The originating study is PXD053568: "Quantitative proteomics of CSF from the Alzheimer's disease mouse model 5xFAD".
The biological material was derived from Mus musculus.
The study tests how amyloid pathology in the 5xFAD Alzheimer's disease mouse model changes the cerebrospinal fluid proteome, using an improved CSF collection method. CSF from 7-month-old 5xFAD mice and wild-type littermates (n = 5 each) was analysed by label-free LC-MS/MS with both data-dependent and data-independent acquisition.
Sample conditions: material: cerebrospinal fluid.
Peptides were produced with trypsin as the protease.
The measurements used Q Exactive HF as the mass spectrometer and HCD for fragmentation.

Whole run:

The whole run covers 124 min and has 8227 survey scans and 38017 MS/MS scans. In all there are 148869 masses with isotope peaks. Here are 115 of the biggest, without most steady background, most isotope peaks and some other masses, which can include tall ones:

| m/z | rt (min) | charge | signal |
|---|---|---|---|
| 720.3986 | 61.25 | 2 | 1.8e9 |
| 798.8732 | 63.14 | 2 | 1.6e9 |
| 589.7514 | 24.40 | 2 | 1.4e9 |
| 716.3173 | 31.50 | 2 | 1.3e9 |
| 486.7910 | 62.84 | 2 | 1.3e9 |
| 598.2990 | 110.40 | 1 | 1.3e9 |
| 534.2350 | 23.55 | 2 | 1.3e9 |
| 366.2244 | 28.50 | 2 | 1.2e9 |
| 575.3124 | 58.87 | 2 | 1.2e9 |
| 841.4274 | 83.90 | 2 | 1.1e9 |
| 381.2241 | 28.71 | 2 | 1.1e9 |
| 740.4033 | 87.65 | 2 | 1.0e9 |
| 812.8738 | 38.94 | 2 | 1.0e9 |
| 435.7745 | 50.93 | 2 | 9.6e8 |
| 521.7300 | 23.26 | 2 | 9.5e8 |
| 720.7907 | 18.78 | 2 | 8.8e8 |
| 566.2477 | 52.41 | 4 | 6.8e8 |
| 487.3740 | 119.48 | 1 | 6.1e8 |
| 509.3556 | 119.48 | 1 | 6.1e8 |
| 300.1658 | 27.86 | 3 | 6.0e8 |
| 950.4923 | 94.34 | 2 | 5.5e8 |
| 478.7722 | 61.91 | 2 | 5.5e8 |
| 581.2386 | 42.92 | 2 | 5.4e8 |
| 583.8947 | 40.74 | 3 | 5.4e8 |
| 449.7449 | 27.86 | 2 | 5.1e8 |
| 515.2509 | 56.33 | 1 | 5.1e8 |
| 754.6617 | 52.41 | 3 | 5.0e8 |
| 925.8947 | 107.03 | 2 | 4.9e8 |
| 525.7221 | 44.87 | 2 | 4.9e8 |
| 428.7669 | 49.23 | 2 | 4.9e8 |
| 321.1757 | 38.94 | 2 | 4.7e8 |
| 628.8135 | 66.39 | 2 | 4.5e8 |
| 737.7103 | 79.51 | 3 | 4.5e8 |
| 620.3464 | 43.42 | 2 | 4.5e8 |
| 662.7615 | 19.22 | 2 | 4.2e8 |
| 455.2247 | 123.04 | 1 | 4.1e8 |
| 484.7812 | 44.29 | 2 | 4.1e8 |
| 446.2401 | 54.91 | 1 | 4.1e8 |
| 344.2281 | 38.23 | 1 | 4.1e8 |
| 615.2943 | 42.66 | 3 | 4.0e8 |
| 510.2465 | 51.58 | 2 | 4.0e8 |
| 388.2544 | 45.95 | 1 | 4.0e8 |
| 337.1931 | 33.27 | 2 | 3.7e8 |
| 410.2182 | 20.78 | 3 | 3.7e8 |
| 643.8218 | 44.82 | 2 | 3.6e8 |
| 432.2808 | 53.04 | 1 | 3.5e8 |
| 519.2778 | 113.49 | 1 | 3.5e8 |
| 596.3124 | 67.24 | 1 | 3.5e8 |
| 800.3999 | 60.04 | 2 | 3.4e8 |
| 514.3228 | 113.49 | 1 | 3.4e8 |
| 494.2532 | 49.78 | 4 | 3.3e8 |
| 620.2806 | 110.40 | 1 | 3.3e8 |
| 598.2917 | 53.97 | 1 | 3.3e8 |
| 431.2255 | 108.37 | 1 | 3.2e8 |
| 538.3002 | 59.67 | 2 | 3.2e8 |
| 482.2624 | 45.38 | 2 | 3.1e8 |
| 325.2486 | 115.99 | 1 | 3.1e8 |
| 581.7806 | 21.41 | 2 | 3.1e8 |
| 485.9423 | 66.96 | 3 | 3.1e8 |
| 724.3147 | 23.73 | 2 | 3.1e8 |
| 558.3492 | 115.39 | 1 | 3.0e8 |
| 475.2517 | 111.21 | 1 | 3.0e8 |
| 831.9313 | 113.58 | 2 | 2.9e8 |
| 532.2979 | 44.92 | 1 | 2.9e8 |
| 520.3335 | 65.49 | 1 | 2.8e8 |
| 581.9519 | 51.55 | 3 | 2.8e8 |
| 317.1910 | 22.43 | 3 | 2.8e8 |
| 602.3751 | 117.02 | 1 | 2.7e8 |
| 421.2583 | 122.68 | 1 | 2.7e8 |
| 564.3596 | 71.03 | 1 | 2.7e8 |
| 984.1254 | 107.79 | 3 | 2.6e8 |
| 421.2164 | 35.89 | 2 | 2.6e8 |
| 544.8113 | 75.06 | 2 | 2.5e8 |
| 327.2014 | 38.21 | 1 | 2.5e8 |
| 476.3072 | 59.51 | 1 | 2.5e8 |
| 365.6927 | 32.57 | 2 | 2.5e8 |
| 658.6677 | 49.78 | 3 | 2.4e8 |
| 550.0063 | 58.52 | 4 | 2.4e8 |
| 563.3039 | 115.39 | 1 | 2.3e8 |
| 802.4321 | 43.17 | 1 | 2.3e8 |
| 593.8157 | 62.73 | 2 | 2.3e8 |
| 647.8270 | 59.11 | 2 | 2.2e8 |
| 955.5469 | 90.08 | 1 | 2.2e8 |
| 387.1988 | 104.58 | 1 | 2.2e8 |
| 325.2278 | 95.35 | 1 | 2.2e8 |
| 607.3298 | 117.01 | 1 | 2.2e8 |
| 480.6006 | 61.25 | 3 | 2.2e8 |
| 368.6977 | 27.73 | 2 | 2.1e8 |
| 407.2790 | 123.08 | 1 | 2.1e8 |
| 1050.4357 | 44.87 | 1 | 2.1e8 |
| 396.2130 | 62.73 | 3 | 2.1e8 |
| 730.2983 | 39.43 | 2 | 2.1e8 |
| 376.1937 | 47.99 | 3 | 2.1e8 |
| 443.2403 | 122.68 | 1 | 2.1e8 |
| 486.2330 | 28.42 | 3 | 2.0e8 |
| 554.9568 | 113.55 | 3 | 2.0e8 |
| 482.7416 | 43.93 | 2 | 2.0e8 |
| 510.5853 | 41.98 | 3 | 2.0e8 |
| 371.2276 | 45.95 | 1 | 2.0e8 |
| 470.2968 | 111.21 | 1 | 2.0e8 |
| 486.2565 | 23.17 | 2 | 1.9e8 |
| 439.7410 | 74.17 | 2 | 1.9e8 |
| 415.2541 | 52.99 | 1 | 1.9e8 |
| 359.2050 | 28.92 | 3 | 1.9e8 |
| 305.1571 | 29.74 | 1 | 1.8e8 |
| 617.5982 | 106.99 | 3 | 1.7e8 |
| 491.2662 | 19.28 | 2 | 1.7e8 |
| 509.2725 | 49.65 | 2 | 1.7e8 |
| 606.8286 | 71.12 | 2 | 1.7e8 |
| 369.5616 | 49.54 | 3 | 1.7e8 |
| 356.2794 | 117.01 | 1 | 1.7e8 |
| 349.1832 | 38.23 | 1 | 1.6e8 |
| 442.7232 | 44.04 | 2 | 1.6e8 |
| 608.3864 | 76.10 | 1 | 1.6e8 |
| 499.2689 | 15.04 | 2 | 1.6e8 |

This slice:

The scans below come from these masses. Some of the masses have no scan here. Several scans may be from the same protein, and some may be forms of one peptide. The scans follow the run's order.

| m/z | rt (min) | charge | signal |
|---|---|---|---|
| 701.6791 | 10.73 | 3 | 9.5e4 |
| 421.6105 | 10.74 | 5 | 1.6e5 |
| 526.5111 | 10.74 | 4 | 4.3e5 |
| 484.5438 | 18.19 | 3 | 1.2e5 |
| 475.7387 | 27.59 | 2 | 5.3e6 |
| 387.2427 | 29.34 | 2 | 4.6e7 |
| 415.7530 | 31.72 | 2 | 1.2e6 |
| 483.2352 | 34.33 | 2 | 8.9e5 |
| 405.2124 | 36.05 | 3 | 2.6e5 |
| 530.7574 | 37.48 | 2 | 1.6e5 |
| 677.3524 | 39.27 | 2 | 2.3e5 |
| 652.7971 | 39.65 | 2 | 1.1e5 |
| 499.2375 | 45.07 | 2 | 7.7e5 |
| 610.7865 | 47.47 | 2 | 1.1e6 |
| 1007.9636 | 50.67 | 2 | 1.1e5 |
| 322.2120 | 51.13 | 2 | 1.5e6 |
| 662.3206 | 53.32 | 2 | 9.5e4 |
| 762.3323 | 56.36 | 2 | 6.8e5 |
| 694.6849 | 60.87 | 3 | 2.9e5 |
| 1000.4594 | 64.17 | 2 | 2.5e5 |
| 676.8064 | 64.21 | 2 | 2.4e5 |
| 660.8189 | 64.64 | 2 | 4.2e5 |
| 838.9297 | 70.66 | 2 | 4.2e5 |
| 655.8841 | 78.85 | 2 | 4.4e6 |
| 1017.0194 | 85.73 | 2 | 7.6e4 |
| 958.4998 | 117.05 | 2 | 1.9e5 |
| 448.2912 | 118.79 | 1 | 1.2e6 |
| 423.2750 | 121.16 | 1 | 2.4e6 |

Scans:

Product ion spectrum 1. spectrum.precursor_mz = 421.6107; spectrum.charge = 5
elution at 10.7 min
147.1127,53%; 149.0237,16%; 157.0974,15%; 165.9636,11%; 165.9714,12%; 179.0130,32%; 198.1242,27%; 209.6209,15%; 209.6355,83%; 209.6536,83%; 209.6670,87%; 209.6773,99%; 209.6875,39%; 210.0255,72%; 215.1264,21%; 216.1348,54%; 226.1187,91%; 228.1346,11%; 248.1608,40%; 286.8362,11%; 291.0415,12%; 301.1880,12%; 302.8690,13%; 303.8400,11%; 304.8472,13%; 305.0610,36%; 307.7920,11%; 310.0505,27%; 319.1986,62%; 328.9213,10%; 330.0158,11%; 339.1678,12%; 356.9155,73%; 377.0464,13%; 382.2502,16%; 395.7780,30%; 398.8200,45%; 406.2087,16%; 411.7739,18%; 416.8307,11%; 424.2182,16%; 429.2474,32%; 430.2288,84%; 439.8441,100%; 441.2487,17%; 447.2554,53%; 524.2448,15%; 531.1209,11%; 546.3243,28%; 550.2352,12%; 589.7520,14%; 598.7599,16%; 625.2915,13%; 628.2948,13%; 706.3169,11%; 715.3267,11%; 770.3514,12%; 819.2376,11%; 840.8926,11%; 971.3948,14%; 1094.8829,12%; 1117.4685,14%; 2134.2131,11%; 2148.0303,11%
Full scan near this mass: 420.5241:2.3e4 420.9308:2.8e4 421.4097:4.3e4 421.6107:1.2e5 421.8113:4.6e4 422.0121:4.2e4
Matched peaks:
147.1127,y1+
248.1608,y2+
319.1986,y3+
447.2554,y4+
546.3243,y5+
216.1348,b2+
157.0974,b3++
441.2487,b4+
628.2948,b12++
715.3267,b14++
301.1880,y3-H2O+
429.2474,y4-H2O+
430.2288,y4-NH3+
215.1264,y4-H2O++
198.1242,b2-H2O+
424.2182,b4-NH3+
706.3169,b14-H2O++
770.3514,b15-H2O++
Matches:
- SKPQPSSPGHHDSSQVQATK via the M+1 peak (almost certain, 98%)
From: Leucine zipper protein 2 (Luzp2, Q8BGY3)

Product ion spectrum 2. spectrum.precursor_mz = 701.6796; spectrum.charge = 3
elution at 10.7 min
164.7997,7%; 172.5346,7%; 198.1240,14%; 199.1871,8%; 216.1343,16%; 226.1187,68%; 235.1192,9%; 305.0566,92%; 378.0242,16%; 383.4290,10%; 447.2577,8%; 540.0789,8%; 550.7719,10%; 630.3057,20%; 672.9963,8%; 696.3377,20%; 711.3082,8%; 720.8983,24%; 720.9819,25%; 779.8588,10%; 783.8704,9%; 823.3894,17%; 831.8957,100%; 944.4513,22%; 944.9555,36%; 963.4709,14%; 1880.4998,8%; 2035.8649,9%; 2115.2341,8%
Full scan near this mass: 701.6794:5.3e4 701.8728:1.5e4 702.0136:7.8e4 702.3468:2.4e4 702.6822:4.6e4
Matched peaks:
447.2577,y4+
963.4709,y9+
550.7719,y10++
696.3377,y13++
831.8957,y16++
944.4513,y18++
216.1343,b2+
823.3894,y16-NH3++
198.1240,b2-H2O+
944.9555,y18++ 13C
Matches:
- SKPQPSSPGHHDSSQVQATK (highly likely, 90%)
From: Leucine zipper protein 2 (Luzp2, Q8BGY3)

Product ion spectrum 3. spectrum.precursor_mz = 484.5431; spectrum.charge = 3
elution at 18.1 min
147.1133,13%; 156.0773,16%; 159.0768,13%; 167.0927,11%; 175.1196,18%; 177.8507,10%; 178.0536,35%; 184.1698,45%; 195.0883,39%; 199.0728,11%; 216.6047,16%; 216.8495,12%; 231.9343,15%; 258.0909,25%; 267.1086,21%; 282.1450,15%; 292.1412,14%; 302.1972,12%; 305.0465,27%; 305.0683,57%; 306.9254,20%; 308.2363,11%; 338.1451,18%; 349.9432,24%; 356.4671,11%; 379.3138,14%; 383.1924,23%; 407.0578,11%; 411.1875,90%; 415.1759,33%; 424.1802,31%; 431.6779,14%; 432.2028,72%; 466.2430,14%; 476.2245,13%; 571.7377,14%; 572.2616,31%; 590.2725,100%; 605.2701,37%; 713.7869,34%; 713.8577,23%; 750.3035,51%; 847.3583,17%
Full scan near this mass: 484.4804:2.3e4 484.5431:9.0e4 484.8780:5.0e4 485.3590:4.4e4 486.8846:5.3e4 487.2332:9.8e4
Matched peaks:
175.1196,y1+
432.2028,y3+
216.6047,y3++
590.2725,y5+
750.3035,y6+
847.3583,y7+
424.1802,y7++
195.0883,b2+
292.1412,b3+
476.2245,b5+
605.2701,b6+
431.6779,b8++
415.1759,y3-NH3+
572.2616,y5-H2O+
571.7377,y10-H2O++
167.0927,a2+
159.0768,internal GT
258.0909,internal PC(+57.02)
282.1450,internal PPS
411.1875,internal PPSE
Matches:
- GHPPSEPC(+57.02)GTPC(+57.02)R (almost certain, 99%)
From: Sphingomyelin phosphodiesterase (Smpd1, Q04519)

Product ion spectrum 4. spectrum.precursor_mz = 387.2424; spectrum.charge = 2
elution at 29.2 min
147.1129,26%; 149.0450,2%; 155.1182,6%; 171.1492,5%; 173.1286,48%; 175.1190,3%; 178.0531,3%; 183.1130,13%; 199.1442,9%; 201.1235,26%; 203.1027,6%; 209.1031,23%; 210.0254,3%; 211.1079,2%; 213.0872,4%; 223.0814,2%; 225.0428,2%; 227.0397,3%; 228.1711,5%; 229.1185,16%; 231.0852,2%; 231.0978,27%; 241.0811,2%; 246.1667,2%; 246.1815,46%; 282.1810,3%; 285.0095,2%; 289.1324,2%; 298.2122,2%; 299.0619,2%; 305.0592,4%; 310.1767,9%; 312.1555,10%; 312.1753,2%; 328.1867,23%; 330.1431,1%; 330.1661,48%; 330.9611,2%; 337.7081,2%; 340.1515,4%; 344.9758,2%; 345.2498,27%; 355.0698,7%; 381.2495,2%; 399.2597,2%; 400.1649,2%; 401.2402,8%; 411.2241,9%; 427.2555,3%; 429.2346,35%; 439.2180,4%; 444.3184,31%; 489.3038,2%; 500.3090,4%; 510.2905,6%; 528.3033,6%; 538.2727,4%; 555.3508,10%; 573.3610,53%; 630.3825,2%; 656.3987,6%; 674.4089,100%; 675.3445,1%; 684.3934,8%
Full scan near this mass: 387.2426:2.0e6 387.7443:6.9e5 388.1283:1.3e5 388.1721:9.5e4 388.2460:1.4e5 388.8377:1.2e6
Matched peaks:
147.1129,y1+
246.1815,y2+
345.2498,y3+
444.3184,y4+
573.3610,y5+
674.4089,y6+
337.7081,y6++
201.1235,b2+
330.1661,b3+
429.2346,b4+
528.3033,b5+
228.1711,y2-H2O+
555.3508,y5-H2O+
656.3987,y6-H2O+
183.1130,b2-H2O+
312.1555,b3-H2O+
411.2241,b4-H2O+
510.2905,b5-H2O+
173.1286,a2+
401.2402,a4+
500.3090,a5+
171.1492,internal VV-CO
199.1442,internal VV
203.1027,internal TE-CO
211.1079,internal EV-H2O
213.0872,internal TE-H2O
229.1185,internal EV
231.0978,internal TE
298.2122,internal VVV
310.1767,internal EVV-H2O
328.1867,internal EVV
427.2555,internal EVVV
Matches:
- VTEVVVK (almost certain, 99%)
From: Clusterin (Clu, Q06890)

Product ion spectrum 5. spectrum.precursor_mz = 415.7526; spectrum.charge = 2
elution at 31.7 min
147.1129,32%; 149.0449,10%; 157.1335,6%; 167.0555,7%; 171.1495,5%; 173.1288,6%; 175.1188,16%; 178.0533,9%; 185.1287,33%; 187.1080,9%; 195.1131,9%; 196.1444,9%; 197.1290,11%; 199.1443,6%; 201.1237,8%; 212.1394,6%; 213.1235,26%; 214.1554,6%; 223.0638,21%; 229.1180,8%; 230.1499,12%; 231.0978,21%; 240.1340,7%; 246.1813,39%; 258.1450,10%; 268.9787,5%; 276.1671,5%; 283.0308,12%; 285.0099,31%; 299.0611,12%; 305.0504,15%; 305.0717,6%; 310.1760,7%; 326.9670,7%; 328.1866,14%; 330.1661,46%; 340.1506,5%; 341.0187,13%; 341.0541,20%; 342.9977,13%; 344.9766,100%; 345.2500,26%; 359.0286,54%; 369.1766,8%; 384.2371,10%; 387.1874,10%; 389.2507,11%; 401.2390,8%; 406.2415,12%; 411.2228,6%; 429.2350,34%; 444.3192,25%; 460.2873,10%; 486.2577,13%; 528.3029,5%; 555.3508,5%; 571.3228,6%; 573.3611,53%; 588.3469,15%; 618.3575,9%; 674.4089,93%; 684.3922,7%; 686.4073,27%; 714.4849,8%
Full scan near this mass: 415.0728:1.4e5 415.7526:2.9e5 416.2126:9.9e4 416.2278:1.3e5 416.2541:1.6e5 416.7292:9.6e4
Relative to scan 4, the neutral mass is about 57.02 Da heavier. Recurring here: that scan's y1+, y2+, y3+, y4+, y5+ and y6+. Moved by the same mass: scan 4's b2+ to 258.1450, b3+ to 387.1874, b4+ to 486.2577.
Matched peaks:
147.1129,y1+
246.1813,y2+
345.2500,y3+
444.3192,y4+
573.3611,y5+
674.4089,y6+
258.1450,b2+
387.1874,b3+
486.2577,b4+
684.3922,b6+
555.3508,y5-H2O+
240.1340,b2-H2O+
369.1766,b3-H2O+
230.1499,a2+
310.1760,internal EVV-H2O
328.1866,internal EVV
330.1661,internal TEV
429.2350,internal TEVV
Matches:
- (+57.02)-VTEVVVK (highly likely, 85%)
From: Clusterin (Clu, Q06890)

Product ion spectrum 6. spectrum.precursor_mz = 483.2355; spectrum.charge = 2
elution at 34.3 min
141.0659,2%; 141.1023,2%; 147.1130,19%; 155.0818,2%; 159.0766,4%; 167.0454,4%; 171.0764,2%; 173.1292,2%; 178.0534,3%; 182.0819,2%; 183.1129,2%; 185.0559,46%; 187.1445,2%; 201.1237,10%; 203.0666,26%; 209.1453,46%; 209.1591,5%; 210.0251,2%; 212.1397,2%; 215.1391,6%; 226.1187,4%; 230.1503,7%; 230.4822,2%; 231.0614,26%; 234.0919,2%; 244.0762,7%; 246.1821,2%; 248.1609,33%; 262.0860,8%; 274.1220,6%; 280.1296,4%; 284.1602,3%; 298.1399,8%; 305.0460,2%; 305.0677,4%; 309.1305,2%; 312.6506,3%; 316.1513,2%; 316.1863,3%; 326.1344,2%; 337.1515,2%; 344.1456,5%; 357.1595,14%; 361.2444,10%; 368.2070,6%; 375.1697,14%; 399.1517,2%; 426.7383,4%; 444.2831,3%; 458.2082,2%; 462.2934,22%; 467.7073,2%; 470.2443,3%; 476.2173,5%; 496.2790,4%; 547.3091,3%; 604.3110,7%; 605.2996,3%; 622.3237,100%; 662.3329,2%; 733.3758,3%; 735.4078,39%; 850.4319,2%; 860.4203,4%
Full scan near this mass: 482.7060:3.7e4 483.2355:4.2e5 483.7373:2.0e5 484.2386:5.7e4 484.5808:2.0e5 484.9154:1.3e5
Matched peaks:
147.1130,y1+
248.1609,y2+
361.2444,y3+
462.2934,y4+
622.3237,y5+
735.4078,y6+
368.2070,y6++
850.4319,y7+
231.0614,b2+
344.1456,b3+
230.1503,y2-H2O+
444.2831,y4-H2O+
604.3110,y5-H2O+
605.2996,y5-NH3+
326.1344,b3-H2O+
203.0666,a2+
316.1513,a3+
187.1445,internal TI-CO
215.1391,internal TI
234.0919,internal C(+57.02)T-CO
244.0762,internal C(+57.02)T-H2O
262.0860,internal C(+57.02)T
274.1220,internal IC(+57.02)
316.1863,internal TIT
357.1595,internal IC(+57.02)T-H2O
375.1697,internal IC(+57.02)T
476.2173,internal C(+57.02)TIT
Matches:
- DDIC(+57.02)TITK (almost certain, 99%)
From: Di-N-acetylchitobiase (Ctbs, Q8R242)

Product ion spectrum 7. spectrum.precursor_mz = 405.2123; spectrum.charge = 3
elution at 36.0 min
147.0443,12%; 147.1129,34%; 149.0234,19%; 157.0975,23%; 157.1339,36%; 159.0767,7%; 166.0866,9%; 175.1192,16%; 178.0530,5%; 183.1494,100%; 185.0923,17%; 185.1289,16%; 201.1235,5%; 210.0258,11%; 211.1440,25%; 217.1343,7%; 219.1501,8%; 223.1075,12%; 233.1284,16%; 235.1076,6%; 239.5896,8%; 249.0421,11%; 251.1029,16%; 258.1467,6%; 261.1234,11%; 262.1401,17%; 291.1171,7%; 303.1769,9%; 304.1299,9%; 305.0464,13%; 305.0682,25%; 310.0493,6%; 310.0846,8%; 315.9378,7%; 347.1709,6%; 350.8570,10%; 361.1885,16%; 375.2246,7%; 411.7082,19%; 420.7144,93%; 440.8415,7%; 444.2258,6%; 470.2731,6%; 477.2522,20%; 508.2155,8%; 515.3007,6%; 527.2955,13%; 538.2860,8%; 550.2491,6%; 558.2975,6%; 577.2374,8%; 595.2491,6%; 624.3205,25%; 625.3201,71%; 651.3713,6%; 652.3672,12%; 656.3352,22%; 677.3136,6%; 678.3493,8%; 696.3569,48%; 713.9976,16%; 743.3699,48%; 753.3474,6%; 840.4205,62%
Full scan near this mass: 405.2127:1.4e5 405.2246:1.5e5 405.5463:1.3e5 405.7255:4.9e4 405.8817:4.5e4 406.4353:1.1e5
Matched peaks:
147.1129,y1+
470.2731,y4+
527.2955,y5+
656.3352,y6+
743.3699,y7+
840.4205,y8+
420.7144,y8++
477.2522,y9++
350.8570,y10+++
261.1234,b2+
558.2975,b5+
411.7082,y8-H2O++
233.1284,a2+
508.2155,internal PSEGH
595.2491,internal PSEGHS
Matches:
- YPLPSEGHSVK (almost certain, 99%)
From: Sphingomyelin phosphodiesterase (Smpd1, Q04519)

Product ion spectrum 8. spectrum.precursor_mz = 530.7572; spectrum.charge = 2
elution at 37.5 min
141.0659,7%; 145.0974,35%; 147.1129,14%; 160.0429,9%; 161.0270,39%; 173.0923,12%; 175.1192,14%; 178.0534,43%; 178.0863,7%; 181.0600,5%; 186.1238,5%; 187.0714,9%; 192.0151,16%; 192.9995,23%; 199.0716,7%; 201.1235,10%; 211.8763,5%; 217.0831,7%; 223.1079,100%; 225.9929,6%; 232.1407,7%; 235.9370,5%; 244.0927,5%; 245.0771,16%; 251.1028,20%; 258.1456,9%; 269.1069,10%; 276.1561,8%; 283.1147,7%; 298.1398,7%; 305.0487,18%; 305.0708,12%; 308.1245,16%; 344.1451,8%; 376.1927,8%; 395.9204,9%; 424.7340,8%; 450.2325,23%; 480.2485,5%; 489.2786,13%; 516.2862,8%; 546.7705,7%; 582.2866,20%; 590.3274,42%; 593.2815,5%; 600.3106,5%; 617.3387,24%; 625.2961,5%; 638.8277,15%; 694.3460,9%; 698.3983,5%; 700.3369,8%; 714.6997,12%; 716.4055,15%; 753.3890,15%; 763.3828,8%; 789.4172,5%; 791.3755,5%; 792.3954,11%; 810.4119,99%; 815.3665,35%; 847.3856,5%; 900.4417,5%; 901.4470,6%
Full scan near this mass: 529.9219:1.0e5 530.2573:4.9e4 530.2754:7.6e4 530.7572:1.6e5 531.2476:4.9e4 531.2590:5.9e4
Matched peaks:
175.1192,y1+
376.1927,y3+
489.2786,y4+
590.3274,y5+
753.3890,y6+
810.4119,y7+
251.1028,b2+
308.1245,b3+
792.3954,y7-H2O+
223.1079,a2+
Matches:
- SYGYTINSR (almost certain, 99%)
From: Multiple inositol polyphosphate phosphatase 1 (Minpp1, Q9Z2L6)

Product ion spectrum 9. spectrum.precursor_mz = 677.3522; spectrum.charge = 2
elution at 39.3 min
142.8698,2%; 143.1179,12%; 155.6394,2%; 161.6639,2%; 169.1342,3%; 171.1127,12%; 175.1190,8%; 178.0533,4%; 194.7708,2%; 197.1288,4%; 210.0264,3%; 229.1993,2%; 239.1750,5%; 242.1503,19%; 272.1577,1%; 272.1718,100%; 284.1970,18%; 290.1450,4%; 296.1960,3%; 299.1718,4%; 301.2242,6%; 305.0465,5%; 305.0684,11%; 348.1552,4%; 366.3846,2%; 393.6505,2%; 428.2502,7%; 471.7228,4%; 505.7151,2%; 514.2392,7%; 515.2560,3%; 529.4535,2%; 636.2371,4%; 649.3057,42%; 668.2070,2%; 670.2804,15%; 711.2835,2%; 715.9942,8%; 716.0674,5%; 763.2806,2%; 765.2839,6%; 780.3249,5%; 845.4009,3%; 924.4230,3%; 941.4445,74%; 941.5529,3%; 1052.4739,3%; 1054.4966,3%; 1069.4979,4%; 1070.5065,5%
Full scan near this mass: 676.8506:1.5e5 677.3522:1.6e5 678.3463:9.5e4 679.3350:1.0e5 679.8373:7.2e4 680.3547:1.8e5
Matched peaks:
175.1190,y1+
272.1718,y2+
515.2560,y4+
941.4445,y8+
1069.4979,y9+
171.1127,b2+
284.1970,b3+
924.4230,y8-NH3+
1052.4739,y9-NH3+
143.1179,a2+
242.1503,internal LQ
670.2804,internal PSNQQD
1070.5065,y9+ 13C
Matches:
- GLLQPSNQQDPR via the M+1 peak (almost certain, 99%)
From: Dyslexia-associated protein KIAA0319 homolog (Kiaa0319, Q5SZV5)

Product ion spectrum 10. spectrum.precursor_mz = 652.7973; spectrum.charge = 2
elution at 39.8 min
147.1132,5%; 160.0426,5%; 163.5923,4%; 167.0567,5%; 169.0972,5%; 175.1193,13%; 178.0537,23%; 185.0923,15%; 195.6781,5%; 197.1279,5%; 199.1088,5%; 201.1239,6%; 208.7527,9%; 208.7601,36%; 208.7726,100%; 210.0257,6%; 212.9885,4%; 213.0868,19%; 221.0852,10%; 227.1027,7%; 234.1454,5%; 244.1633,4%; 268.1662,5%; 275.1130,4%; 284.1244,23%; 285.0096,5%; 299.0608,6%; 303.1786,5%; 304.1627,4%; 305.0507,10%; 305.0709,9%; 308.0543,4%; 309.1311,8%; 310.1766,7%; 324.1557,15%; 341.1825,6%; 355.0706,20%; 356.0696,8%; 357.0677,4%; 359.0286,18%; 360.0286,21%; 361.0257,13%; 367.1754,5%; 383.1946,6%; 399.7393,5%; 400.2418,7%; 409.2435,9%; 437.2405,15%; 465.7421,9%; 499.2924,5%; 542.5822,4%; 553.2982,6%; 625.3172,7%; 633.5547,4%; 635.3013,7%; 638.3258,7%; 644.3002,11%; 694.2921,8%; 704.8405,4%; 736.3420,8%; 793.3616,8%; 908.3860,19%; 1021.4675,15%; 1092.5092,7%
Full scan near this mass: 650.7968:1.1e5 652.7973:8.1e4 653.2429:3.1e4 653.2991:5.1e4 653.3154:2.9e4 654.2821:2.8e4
Matched peaks:
147.1132,y1+
234.1454,y2+
694.2921,y6+
793.3616,y7+
908.3860,y8+
1021.4675,y9+
1092.5092,y10+
213.0868,b2+
284.1244,b3+
185.0923,a2+
Matches:
- DPALDVSEDESK (almost certain, 99%)
From: Versican core protein (Vcan, Q62059)

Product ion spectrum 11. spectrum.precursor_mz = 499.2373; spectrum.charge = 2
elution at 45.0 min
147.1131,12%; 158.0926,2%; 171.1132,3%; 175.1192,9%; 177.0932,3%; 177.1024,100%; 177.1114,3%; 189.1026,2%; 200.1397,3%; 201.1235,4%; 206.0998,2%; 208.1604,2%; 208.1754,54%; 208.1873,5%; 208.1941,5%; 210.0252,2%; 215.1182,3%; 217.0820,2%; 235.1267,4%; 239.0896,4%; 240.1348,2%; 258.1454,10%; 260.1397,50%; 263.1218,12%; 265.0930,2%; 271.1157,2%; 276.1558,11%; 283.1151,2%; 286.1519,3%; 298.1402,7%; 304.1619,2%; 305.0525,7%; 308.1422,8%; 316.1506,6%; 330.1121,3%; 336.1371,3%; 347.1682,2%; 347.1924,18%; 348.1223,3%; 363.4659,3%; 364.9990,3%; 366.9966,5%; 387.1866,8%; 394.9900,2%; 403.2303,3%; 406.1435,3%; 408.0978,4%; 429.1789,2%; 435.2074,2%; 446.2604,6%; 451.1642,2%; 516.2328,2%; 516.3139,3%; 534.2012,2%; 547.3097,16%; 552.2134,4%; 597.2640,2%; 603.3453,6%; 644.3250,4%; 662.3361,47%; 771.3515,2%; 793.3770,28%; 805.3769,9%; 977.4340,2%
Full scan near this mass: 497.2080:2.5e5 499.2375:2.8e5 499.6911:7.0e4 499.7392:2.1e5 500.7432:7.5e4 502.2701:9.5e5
Matched peaks:
147.1131,y1+
276.1558,y2+
347.1924,y3+
446.2604,y4+
547.3097,y5+
662.3361,y6+
793.3770,y7+
336.1371,b2+
451.1642,b3+
552.2134,b4+
258.1454,y2-H2O+
215.1182,y4-NH3++
644.3250,y6-H2O+
534.2012,b4-H2O+
177.1024,a1+
308.1422,a2+
171.1132,internal VA
201.1235,internal TV
217.0820,internal DT
298.1402,internal DTV-H2O
316.1506,internal DTV
330.1121,internal MDT-H2O
348.1223,internal MDT
387.1866,internal DTVA
Matches:
- (+57.02)-FMDTVAEK (highly likely, 85%)
From: Clusterin (Clu, Q06890)

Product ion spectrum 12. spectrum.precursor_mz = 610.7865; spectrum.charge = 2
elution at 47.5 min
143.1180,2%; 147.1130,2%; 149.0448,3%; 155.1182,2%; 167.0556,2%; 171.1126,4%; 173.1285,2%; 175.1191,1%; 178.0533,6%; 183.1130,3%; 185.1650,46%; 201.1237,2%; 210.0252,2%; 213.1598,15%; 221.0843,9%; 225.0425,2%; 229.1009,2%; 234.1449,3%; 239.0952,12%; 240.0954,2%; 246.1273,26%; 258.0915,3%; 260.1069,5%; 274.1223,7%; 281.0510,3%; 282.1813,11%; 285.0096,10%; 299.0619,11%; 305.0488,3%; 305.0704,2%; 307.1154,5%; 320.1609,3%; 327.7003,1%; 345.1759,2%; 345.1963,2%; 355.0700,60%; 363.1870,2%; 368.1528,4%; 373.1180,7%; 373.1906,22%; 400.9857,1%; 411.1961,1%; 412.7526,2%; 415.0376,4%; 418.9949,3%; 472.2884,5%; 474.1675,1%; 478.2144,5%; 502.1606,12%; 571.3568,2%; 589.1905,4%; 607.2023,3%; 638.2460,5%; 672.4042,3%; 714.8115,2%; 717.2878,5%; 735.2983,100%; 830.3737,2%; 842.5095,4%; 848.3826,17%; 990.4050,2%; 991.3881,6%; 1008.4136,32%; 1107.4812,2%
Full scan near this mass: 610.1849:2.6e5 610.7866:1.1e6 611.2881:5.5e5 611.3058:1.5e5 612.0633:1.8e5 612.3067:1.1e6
Matched peaks:
147.1130,y1+
234.1449,y2+
363.1870,y3+
478.2144,y4+
638.2460,y5+
735.2983,y6+
368.1528,y6++
848.3826,y7+
1008.4136,y8+
1107.4812,y9+
213.1598,b2+
373.1906,b3+
345.1759,y3-H2O+
717.2878,y6-H2O+
830.3737,y7-H2O+
990.4050,y8-H2O+
991.3881,y8-NH3+
185.1650,a2+
345.1963,a3+
246.1273,internal C(+57.02)L-CO
258.0915,internal PC(+57.02)
260.1069,internal VC(+57.02)
274.1223,internal C(+57.02)L
373.1180,internal PC(+57.02)D
502.1606,internal PC(+57.02)DE
589.1905,internal PC(+57.02)DES
Matches:
- LVC(+57.02)LPC(+57.02)DESK (almost certain, 99%)
From: Cysteine-rich motor neuron 1 protein (Crim1, Q9JLL0)

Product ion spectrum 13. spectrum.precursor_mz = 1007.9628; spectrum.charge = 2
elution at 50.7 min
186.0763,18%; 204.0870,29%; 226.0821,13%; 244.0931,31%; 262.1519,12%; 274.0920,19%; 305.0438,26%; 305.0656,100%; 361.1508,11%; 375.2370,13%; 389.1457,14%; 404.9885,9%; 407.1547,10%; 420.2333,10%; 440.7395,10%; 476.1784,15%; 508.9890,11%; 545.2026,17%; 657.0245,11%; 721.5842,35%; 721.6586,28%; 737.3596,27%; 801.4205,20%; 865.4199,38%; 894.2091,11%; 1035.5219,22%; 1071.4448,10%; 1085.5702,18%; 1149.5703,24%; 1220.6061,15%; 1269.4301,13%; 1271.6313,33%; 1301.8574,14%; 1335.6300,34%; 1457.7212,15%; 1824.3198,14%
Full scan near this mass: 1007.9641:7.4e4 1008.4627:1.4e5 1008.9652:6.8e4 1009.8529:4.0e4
Matched peaks:
262.1519,y2+
375.2370,y3+
737.3596,y6+
865.4199,y7+
1035.5219,y9+
1149.5703,y10+
1220.6061,y11+
1335.6300,y12+
244.0931,b2+
407.1547,b3+
801.4205,y7-CH4SO+
1085.5702,y10-CH4SO+
1271.6313,y12-CH4SO+
226.0821,b2-H2O+
389.1457,b3-H2O+
476.1784,b4-H2O+
Matches:
- ENYSSVDANGIQSQM(+15.99)LSR (almost certain, 99%)
From: Cochlin (Coch, Q62507)

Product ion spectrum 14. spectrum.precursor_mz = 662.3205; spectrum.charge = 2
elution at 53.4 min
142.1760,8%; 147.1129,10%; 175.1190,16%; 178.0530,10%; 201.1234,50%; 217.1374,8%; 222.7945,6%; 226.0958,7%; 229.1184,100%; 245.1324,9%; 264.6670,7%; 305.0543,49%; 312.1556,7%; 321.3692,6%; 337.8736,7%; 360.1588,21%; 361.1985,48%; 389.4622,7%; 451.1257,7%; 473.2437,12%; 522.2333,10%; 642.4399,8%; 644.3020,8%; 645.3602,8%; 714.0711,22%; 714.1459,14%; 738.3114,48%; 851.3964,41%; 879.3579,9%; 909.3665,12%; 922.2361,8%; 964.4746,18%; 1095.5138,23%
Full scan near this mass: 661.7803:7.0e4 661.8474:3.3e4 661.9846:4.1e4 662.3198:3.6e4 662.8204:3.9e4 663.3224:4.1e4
Matched peaks:
147.1129,y1+
522.2333,y4+
738.3114,y6+
851.3964,y7+
964.4746,y8+
1095.5138,y9+
229.1184,b2+
360.1588,b3+
473.2437,b4+
201.1234,a2+
217.1374,internal ML-CO
245.1324,internal ML
Matches:
- VEMLISESC(+57.02)QK (almost certain, 99%)
From: Transmembrane protein 132D (Tmem132d, Q76HP3)

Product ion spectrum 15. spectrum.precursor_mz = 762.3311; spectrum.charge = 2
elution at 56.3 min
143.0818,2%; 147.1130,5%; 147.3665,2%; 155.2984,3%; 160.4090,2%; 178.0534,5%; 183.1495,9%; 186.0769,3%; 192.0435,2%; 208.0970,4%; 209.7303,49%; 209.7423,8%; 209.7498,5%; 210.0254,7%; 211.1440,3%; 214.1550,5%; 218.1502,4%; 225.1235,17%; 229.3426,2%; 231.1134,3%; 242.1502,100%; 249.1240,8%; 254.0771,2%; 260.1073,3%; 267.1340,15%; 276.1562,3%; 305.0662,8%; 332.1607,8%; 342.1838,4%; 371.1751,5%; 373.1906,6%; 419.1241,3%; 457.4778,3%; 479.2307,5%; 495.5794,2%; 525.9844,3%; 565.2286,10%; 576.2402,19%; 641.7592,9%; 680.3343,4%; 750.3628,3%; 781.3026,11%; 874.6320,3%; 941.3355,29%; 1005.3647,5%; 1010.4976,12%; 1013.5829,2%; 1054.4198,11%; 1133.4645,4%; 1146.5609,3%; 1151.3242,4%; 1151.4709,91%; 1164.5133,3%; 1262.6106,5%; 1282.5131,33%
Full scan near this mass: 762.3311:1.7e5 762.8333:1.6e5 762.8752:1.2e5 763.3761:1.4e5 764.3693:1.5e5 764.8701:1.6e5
Matched peaks:
147.1130,y1+
276.1562,y2+
565.2286,y4+
781.3026,y6+
941.3355,y7+
1054.4198,y8+
1151.4709,y9+
576.2402,y9++
1282.5131,y10+
641.7592,y10++
242.1502,b2+
373.1906,b3+
1133.4645,y9-H2O+
225.1235,b2-NH3+
214.1550,a2+
183.1495,internal PI-CO
211.1440,internal PI
260.1073,internal QM
342.1838,internal MPI
371.1751,internal PIC(+57.02)
419.1241,internal EC(+57.02)E
Matches:
- LQMPIC(+57.02)SEC(+57.02)EEK (almost certain, 99%)
From: Leucine zipper protein 2 (Luzp2, Q8BGY3)

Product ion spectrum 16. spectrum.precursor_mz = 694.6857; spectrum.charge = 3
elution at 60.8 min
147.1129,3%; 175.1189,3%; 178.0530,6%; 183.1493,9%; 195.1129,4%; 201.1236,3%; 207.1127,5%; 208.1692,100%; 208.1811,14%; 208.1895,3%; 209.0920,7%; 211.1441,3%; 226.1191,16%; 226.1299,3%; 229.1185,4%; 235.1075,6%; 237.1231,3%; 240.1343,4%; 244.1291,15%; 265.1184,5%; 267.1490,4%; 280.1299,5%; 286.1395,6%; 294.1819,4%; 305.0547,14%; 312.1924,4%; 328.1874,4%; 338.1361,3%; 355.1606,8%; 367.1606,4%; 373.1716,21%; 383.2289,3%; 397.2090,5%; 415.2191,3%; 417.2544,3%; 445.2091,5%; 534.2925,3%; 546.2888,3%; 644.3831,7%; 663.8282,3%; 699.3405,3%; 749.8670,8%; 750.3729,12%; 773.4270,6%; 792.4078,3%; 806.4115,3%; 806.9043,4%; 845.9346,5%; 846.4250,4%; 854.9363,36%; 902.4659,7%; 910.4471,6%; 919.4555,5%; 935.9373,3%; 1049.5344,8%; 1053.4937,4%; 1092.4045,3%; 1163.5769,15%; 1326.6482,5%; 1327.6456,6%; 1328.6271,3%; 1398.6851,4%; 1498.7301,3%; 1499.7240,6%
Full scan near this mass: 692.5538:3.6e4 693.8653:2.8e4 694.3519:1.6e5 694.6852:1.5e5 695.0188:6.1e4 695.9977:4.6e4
Matched peaks:
147.1129,y1+
417.2544,y3+
644.3831,y5+
773.4270,y6+
902.4659,y7+
1049.5344,y8+
1163.5769,y9+
1326.6482,y10+
663.8282,y10++
699.3405,y11++
1498.7301,y12+
749.8670,y12++
806.4115,y13++
854.9363,y14++
919.4555,y15++
244.1291,b2+
373.1716,b3+
845.9346,y14-H2O++
846.4250,y14-NH3++
910.4471,y15-H2O++
226.1191,b2-H2O+
355.1606,b3-H2O+
294.1819,internal PLT-H2O
312.1924,internal PLT
383.2289,internal PLTA
546.2888,internal PLTAY
750.3729,y12++ 13C
1327.6456,y10+ 13C
1499.7240,y12+ 13C
Matches:
- DKEPLTAYNFEEQVNRK via the M+1 peak (almost certain, 99%)
From: Multiple inositol polyphosphate phosphatase 1 (Minpp1, Q9Z2L6)

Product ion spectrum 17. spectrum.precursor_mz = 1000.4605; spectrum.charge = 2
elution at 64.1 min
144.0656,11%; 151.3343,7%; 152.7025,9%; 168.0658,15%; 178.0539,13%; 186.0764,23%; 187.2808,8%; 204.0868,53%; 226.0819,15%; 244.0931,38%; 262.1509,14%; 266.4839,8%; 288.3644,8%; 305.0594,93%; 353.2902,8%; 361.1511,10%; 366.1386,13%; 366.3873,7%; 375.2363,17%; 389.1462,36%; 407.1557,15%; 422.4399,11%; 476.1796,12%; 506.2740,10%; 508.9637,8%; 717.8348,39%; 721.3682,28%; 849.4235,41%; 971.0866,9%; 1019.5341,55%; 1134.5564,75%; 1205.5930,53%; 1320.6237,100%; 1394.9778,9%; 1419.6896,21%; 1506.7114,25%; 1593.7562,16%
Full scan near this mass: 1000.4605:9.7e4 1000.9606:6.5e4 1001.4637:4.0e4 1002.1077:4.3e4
Compared with scan 13, this peptide measures about 15.00 Da lighter. Recurring here: scan 13's b2+, b3+, y2+ and y3+. Shifted by that mass: scan 13's y10+ to 1134.5564, y11+ to 1205.5930, y12+ to 1320.6237.
Matched peaks:
262.1509,y2+
375.2363,y3+
506.2740,y4+
721.3682,y6+
849.4235,y7+
1019.5341,y9+
1134.5564,y10+
1205.5930,y11+
1320.6237,y12+
1419.6896,y13+
1506.7114,y14+
1593.7562,y15+
244.0931,b2+
407.1557,b3+
226.0819,b2-H2O+
389.1462,b3-H2O+
476.1796,b4-H2O+
Matches:
- ENYSSVDAN(+0.98)GIQSQMLSR (almost certain, 99%)
From: Cochlin (Coch, Q62507)

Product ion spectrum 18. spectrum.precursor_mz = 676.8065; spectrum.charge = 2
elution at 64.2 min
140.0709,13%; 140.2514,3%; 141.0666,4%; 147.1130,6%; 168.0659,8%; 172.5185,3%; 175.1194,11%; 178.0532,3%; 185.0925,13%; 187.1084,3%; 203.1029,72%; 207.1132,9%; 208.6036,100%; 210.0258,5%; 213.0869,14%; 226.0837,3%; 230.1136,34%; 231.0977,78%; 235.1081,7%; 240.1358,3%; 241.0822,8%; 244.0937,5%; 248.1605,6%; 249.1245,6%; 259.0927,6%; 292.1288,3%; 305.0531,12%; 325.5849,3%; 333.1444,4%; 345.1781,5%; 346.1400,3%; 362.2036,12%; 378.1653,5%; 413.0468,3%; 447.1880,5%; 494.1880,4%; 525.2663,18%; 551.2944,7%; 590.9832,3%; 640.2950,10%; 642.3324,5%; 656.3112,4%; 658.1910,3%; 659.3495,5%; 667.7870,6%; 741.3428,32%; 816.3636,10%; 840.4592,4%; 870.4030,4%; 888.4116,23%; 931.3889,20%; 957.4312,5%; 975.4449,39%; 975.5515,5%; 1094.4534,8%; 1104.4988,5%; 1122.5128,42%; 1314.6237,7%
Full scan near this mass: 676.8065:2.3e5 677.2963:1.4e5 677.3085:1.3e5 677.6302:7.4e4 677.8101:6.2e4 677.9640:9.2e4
Matched peaks:
147.1130,y1+
248.1605,y2+
362.2036,y3+
525.2663,y4+
640.2950,y5+
741.3428,y6+
888.4116,y7+
975.4449,y8+
1122.5128,y9+
231.0977,b2+
378.1653,b3+
345.1781,y3-NH3+
870.4030,y7-H2O+
957.4312,y8-H2O+
1104.4988,y9-H2O+
213.0869,b2-H2O+
447.1880,b4-H2O+
203.1029,a2+
207.1132,internal FS-CO
235.1081,internal FS
249.1245,internal FT
494.1880,internal TDYN
Matches:
- TEFSFTDYNTK (almost certain, 99%)
From: Cochlin (Coch, Q62507)

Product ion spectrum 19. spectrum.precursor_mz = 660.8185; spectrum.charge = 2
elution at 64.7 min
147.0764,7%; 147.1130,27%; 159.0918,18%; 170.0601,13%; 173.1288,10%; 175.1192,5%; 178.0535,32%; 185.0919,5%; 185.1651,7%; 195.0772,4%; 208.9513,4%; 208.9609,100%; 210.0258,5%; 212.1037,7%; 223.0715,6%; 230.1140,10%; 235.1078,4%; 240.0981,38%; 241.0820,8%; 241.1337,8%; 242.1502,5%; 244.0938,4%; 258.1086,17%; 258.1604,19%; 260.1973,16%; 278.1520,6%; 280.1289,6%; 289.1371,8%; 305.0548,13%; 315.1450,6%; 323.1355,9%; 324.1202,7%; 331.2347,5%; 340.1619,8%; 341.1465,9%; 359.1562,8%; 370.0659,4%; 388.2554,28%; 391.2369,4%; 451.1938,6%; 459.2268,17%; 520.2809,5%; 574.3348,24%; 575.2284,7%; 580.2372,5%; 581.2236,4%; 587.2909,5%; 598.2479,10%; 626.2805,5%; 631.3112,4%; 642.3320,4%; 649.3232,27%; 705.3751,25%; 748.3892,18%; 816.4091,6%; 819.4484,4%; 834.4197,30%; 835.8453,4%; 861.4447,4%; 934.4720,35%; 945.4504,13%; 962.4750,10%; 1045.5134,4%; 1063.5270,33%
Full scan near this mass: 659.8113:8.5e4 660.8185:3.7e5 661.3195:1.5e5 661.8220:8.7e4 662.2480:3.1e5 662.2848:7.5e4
Matched peaks:
147.1130,y1+
260.1973,y2+
331.2347,y3+
388.2554,y4+
574.3348,y5+
705.3751,y6+
834.4197,y7+
962.4750,y8+
1063.5270,y9+
258.1086,b2+
359.1562,b3+
816.4091,y7-H2O+
945.4504,y8-NH3+
1045.5134,y9-H2O+
587.2909,y10-H2O++
240.0981,b2-H2O+
241.0820,b2-NH3+
341.1465,b3-H2O+
598.2479,b5-H2O+
230.1140,a2+
242.1502,internal GAL
315.1450,internal WGA
575.2284,internal QEMW
159.0918,immonium W
Matches:
- EQTQEMWGALK (almost certain, 99%)
From: Di-N-acetylchitobiase (Ctbs, Q8R242)

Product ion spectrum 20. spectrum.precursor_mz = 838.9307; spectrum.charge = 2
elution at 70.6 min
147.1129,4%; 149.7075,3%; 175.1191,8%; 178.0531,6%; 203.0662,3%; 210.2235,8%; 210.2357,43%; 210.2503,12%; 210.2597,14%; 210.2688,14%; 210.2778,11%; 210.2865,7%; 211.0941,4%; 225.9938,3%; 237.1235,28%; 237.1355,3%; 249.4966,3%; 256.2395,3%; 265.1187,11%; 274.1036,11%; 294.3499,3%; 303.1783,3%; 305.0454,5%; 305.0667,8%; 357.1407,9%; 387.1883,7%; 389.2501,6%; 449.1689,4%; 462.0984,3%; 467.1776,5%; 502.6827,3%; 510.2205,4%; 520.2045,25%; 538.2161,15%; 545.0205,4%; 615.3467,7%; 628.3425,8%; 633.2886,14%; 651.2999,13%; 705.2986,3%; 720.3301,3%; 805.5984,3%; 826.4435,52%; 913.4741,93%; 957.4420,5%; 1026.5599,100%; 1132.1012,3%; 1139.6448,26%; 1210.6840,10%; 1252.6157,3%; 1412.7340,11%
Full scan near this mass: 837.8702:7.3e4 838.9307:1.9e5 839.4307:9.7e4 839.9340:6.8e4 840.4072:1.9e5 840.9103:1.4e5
Matched peaks:
175.1191,y1+
389.2501,y3+
615.3467,y5+
826.4435,y7+
913.4741,y8+
1026.5599,y9+
1139.6448,y10+
1210.6840,y11+
1412.7340,y13+
265.1187,b2+
467.1776,b4+
538.2161,b5+
651.2999,b6+
449.1689,b4-H2O+
520.2045,b5-H2O+
633.2886,b6-H2O+
237.1235,a2+
510.2205,a5+
203.0662,internal SD
274.1036,internal SDA
387.1883,internal SDAI
Matches:
- TYSDAIISPNPETIR (almost certain, 99%)
From: Dyslexia-associated protein KIAA0319 homolog (Kiaa0319, Q5SZV5)

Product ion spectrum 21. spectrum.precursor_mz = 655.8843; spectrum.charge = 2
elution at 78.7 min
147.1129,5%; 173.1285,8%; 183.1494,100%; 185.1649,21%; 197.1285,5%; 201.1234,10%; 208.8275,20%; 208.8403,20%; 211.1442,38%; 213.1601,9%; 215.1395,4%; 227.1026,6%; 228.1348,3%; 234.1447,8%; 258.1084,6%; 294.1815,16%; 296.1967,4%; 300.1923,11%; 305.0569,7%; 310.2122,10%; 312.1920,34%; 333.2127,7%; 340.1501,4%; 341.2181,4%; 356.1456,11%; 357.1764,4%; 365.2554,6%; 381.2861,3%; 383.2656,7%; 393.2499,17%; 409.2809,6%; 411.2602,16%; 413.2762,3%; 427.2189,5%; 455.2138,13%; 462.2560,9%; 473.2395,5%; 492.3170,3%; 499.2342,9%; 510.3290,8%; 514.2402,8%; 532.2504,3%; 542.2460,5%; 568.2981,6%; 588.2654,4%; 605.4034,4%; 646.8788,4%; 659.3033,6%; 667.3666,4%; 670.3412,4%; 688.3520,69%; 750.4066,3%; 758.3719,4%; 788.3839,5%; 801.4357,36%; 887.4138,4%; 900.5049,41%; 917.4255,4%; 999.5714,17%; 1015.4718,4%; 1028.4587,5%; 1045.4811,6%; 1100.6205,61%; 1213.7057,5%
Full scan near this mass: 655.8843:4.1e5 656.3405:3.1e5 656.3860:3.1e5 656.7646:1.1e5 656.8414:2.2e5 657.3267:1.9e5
Matched peaks:
147.1129,y1+
234.1447,y2+
333.2127,y3+
462.2560,y4+
688.3520,y6+
801.4357,y7+
900.5049,y8+
999.5714,y9+
1100.6205,y10+
1213.7057,y11+
211.1442,b2+
312.1920,b3+
411.2602,b4+
510.3290,b5+
670.3412,y6-H2O+
294.1815,b3-H2O+
393.2499,b4-H2O+
492.3170,b5-H2O+
605.4034,b6-H2O+
183.1494,a2+
383.2656,a4+
646.8788,prec-H2O++
173.1285,internal TV-CO
185.1649,internal VL-CO
197.1285,internal IT-H2O
201.1234,internal TV
213.1601,internal VL
215.1395,internal IT
227.1026,internal PE
300.1923,internal TVV
310.2122,internal VLP
356.1456,internal PEE
409.2809,internal VVLP
413.2762,internal ITVV
455.2138,internal PEEV
542.2460,internal PEEVS
Matches:
- PITVVLPEEVSK (almost certain, 99%)
From: Clusterin (Clu, Q06890)

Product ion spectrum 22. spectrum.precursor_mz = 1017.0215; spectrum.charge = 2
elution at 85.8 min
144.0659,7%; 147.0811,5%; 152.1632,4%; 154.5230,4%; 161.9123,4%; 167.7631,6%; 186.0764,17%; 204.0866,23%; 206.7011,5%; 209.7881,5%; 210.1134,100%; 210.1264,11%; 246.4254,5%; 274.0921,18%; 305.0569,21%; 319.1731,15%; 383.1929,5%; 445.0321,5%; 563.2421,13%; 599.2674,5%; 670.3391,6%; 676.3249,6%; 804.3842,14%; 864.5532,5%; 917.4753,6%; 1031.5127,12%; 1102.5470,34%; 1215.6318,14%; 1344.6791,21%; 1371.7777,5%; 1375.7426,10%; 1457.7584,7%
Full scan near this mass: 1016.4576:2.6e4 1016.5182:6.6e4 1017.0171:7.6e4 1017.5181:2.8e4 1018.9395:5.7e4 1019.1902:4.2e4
Matched peaks:
319.1731,y3+
563.2421,y5+
676.3249,y6+
804.3842,y7+
917.4753,y8+
1031.5127,y9+
1102.5470,y10+
1215.6318,y11+
1344.6791,y12+
1457.7584,y13+
670.3391,b7-H2O+
Matches:
- LSSEGTLEIANIQIEDSGR via the M+1 peak (almost certain, 99%)
From: Leucine-rich repeat neuronal protein 1 (Lrrn1, Q61809)

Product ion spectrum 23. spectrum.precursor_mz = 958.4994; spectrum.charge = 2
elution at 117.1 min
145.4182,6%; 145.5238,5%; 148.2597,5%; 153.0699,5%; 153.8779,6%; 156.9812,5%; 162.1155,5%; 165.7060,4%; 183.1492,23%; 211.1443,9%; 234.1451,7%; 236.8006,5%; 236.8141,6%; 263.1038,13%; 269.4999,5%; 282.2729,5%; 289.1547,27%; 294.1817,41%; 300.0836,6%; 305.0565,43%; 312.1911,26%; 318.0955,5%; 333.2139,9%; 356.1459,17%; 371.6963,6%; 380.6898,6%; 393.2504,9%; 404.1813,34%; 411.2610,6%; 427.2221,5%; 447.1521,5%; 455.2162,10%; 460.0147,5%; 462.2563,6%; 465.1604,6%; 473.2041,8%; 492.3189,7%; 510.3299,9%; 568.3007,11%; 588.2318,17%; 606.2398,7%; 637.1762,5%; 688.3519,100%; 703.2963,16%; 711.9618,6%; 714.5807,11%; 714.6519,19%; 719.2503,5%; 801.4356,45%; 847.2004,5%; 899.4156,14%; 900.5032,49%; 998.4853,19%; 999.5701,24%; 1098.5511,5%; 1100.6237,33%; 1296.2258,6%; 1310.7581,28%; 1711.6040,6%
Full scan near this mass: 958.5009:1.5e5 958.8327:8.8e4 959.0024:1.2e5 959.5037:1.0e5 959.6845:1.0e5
Relative to scan 21, this peptide measures about 605.23 Da heavier. Shared peaks include scan 21's y2+, y3+, y4+, y6+, y7+, y8+, y9+ and y10+.
Matched peaks:
234.1451,y2+
333.2139,y3+
462.2563,y4+
688.3519,y6+
801.4356,y7+
900.5032,y8+
999.5701,y9+
1100.6237,y10+
1310.7581,y12+
289.1547,b2+
404.1813,b3+
606.2398,b5+
703.2963,b6+
473.2041,b4-H2O+
588.2318,b5-H2O+
899.4156,b8-H2O+
998.4853,b9-H2O+
183.1492,internal PI-CO
211.1443,internal PI
263.1038,internal FD
294.1817,internal PIT-H2O
300.0836,internal DSD-H2O
312.1911,internal PIT
318.0955,internal DSD
356.1459,internal PEE
411.2610,internal PITV
427.2221,internal DPIT
455.2162,internal PEEV
465.1604,internal FDSD
510.3299,internal PITVV
Matches:
- (+27.99)-LFDSDPITVVLPEEVSK (highly likely, 85%)
From: Clusterin (Clu, Q06890)

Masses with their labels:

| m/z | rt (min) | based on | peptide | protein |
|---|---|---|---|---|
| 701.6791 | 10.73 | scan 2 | SKPQPSSPGHHDSSQVQATK | Luzp2 |
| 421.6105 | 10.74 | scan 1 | SKPQPSSPGHHDSSQVQATK via the M+1 peak | Luzp2 |
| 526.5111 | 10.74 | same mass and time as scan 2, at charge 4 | SKPQPSSPGHHDSSQVQATK | Luzp2 |
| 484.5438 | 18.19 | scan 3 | GHPPSEPC(+57.02)GTPC(+57.02)R | Smpd1 |
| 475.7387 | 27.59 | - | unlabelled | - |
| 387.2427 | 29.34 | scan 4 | VTEVVVK | Clu |
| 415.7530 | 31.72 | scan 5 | (+57.02)-VTEVVVK | Clu |
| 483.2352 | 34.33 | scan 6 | DDIC(+57.02)TITK | Ctbs |
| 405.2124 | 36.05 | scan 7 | YPLPSEGHSVK | Smpd1 |
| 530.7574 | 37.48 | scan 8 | SYGYTINSR | Minpp1 |
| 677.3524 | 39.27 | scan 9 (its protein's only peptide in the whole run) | GLLQPSNQQDPR via the M+1 peak | Kiaa0319 (rests on one peptide) |
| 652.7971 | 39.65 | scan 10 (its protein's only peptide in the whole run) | DPALDVSEDESK | Vcan (rests on one peptide) |
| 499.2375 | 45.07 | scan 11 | (+57.02)-FMDTVAEK | Clu |
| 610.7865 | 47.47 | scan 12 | LVC(+57.02)LPC(+57.02)DESK | Crim1 |
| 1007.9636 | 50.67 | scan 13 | ENYSSVDANGIQSQM(+15.99)LSR | Coch |
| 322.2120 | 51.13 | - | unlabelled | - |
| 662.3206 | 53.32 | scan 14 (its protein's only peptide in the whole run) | VEMLISESC(+57.02)QK | Tmem132d (rests on one peptide) |
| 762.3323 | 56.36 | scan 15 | LQMPIC(+57.02)SEC(+57.02)EEK | Luzp2 |
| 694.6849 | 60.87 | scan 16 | DKEPLTAYNFEEQVNRK via the M+1 peak | Minpp1 |
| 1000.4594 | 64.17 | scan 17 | ENYSSVDAN(+0.98)GIQSQMLSR | Coch |
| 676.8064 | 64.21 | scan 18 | TEFSFTDYNTK | Coch |
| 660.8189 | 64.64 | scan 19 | EQTQEMWGALK | Ctbs |
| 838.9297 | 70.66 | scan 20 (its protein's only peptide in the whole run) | TYSDAIISPNPETIR | Kiaa0319 (rests on one peptide) |
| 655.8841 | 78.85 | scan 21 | PITVVLPEEVSK | Clu |
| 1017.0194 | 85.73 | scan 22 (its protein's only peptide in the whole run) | LSSEGTLEIANIQIEDSGR via the M+1 peak | Lrrn1 (rests on one peptide) |
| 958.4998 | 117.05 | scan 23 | (+27.99)-LFDSDPITVVLPEEVSK | Clu |
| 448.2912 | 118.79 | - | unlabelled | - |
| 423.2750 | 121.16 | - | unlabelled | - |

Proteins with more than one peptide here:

- Scans 1, 2 and 15: 2 peptides of Leucine zipper protein 2 (Luzp2, Q8BGY3). These scans cover residues 253-272 and 313-324 of its 345 residues.
- Scans 3 and 7: 2 peptides of Sphingomyelin phosphodiesterase (Smpd1, Q04519). These scans cover residues 58-68 and 575-587 of its 627 residues.
- Scans 4, 5, 11, 21 and 23: 4 peptides of Clusterin (Clu, Q06890). These scans cover residues 401-424 and 429-436 of its 448 residues.
- Scans 6 and 19: 2 peptides of Di-N-acetylchitobiase (Ctbs, Q8R242). These scans cover residues 250-257 and 353-363 of its 366 residues.
- Scans 8 and 16: 2 peptides of Multiple inositol polyphosphate phosphatase 1 (Minpp1, Q9Z2L6). These scans cover residues 320-328 and 380-396 of its 481 residues.
- Scans 9 and 20: 2 peptides of Dyslexia-associated protein KIAA0319 homolog (Kiaa0319, Q5SZV5). These scans cover residues 30-44 and 166-177 of its 1081 residues.
- Scans 13, 17 and 18: 2 peptides of Cochlin (Coch, Q62507). These scans cover residues 101-118 and 419-429 of its 552 residues.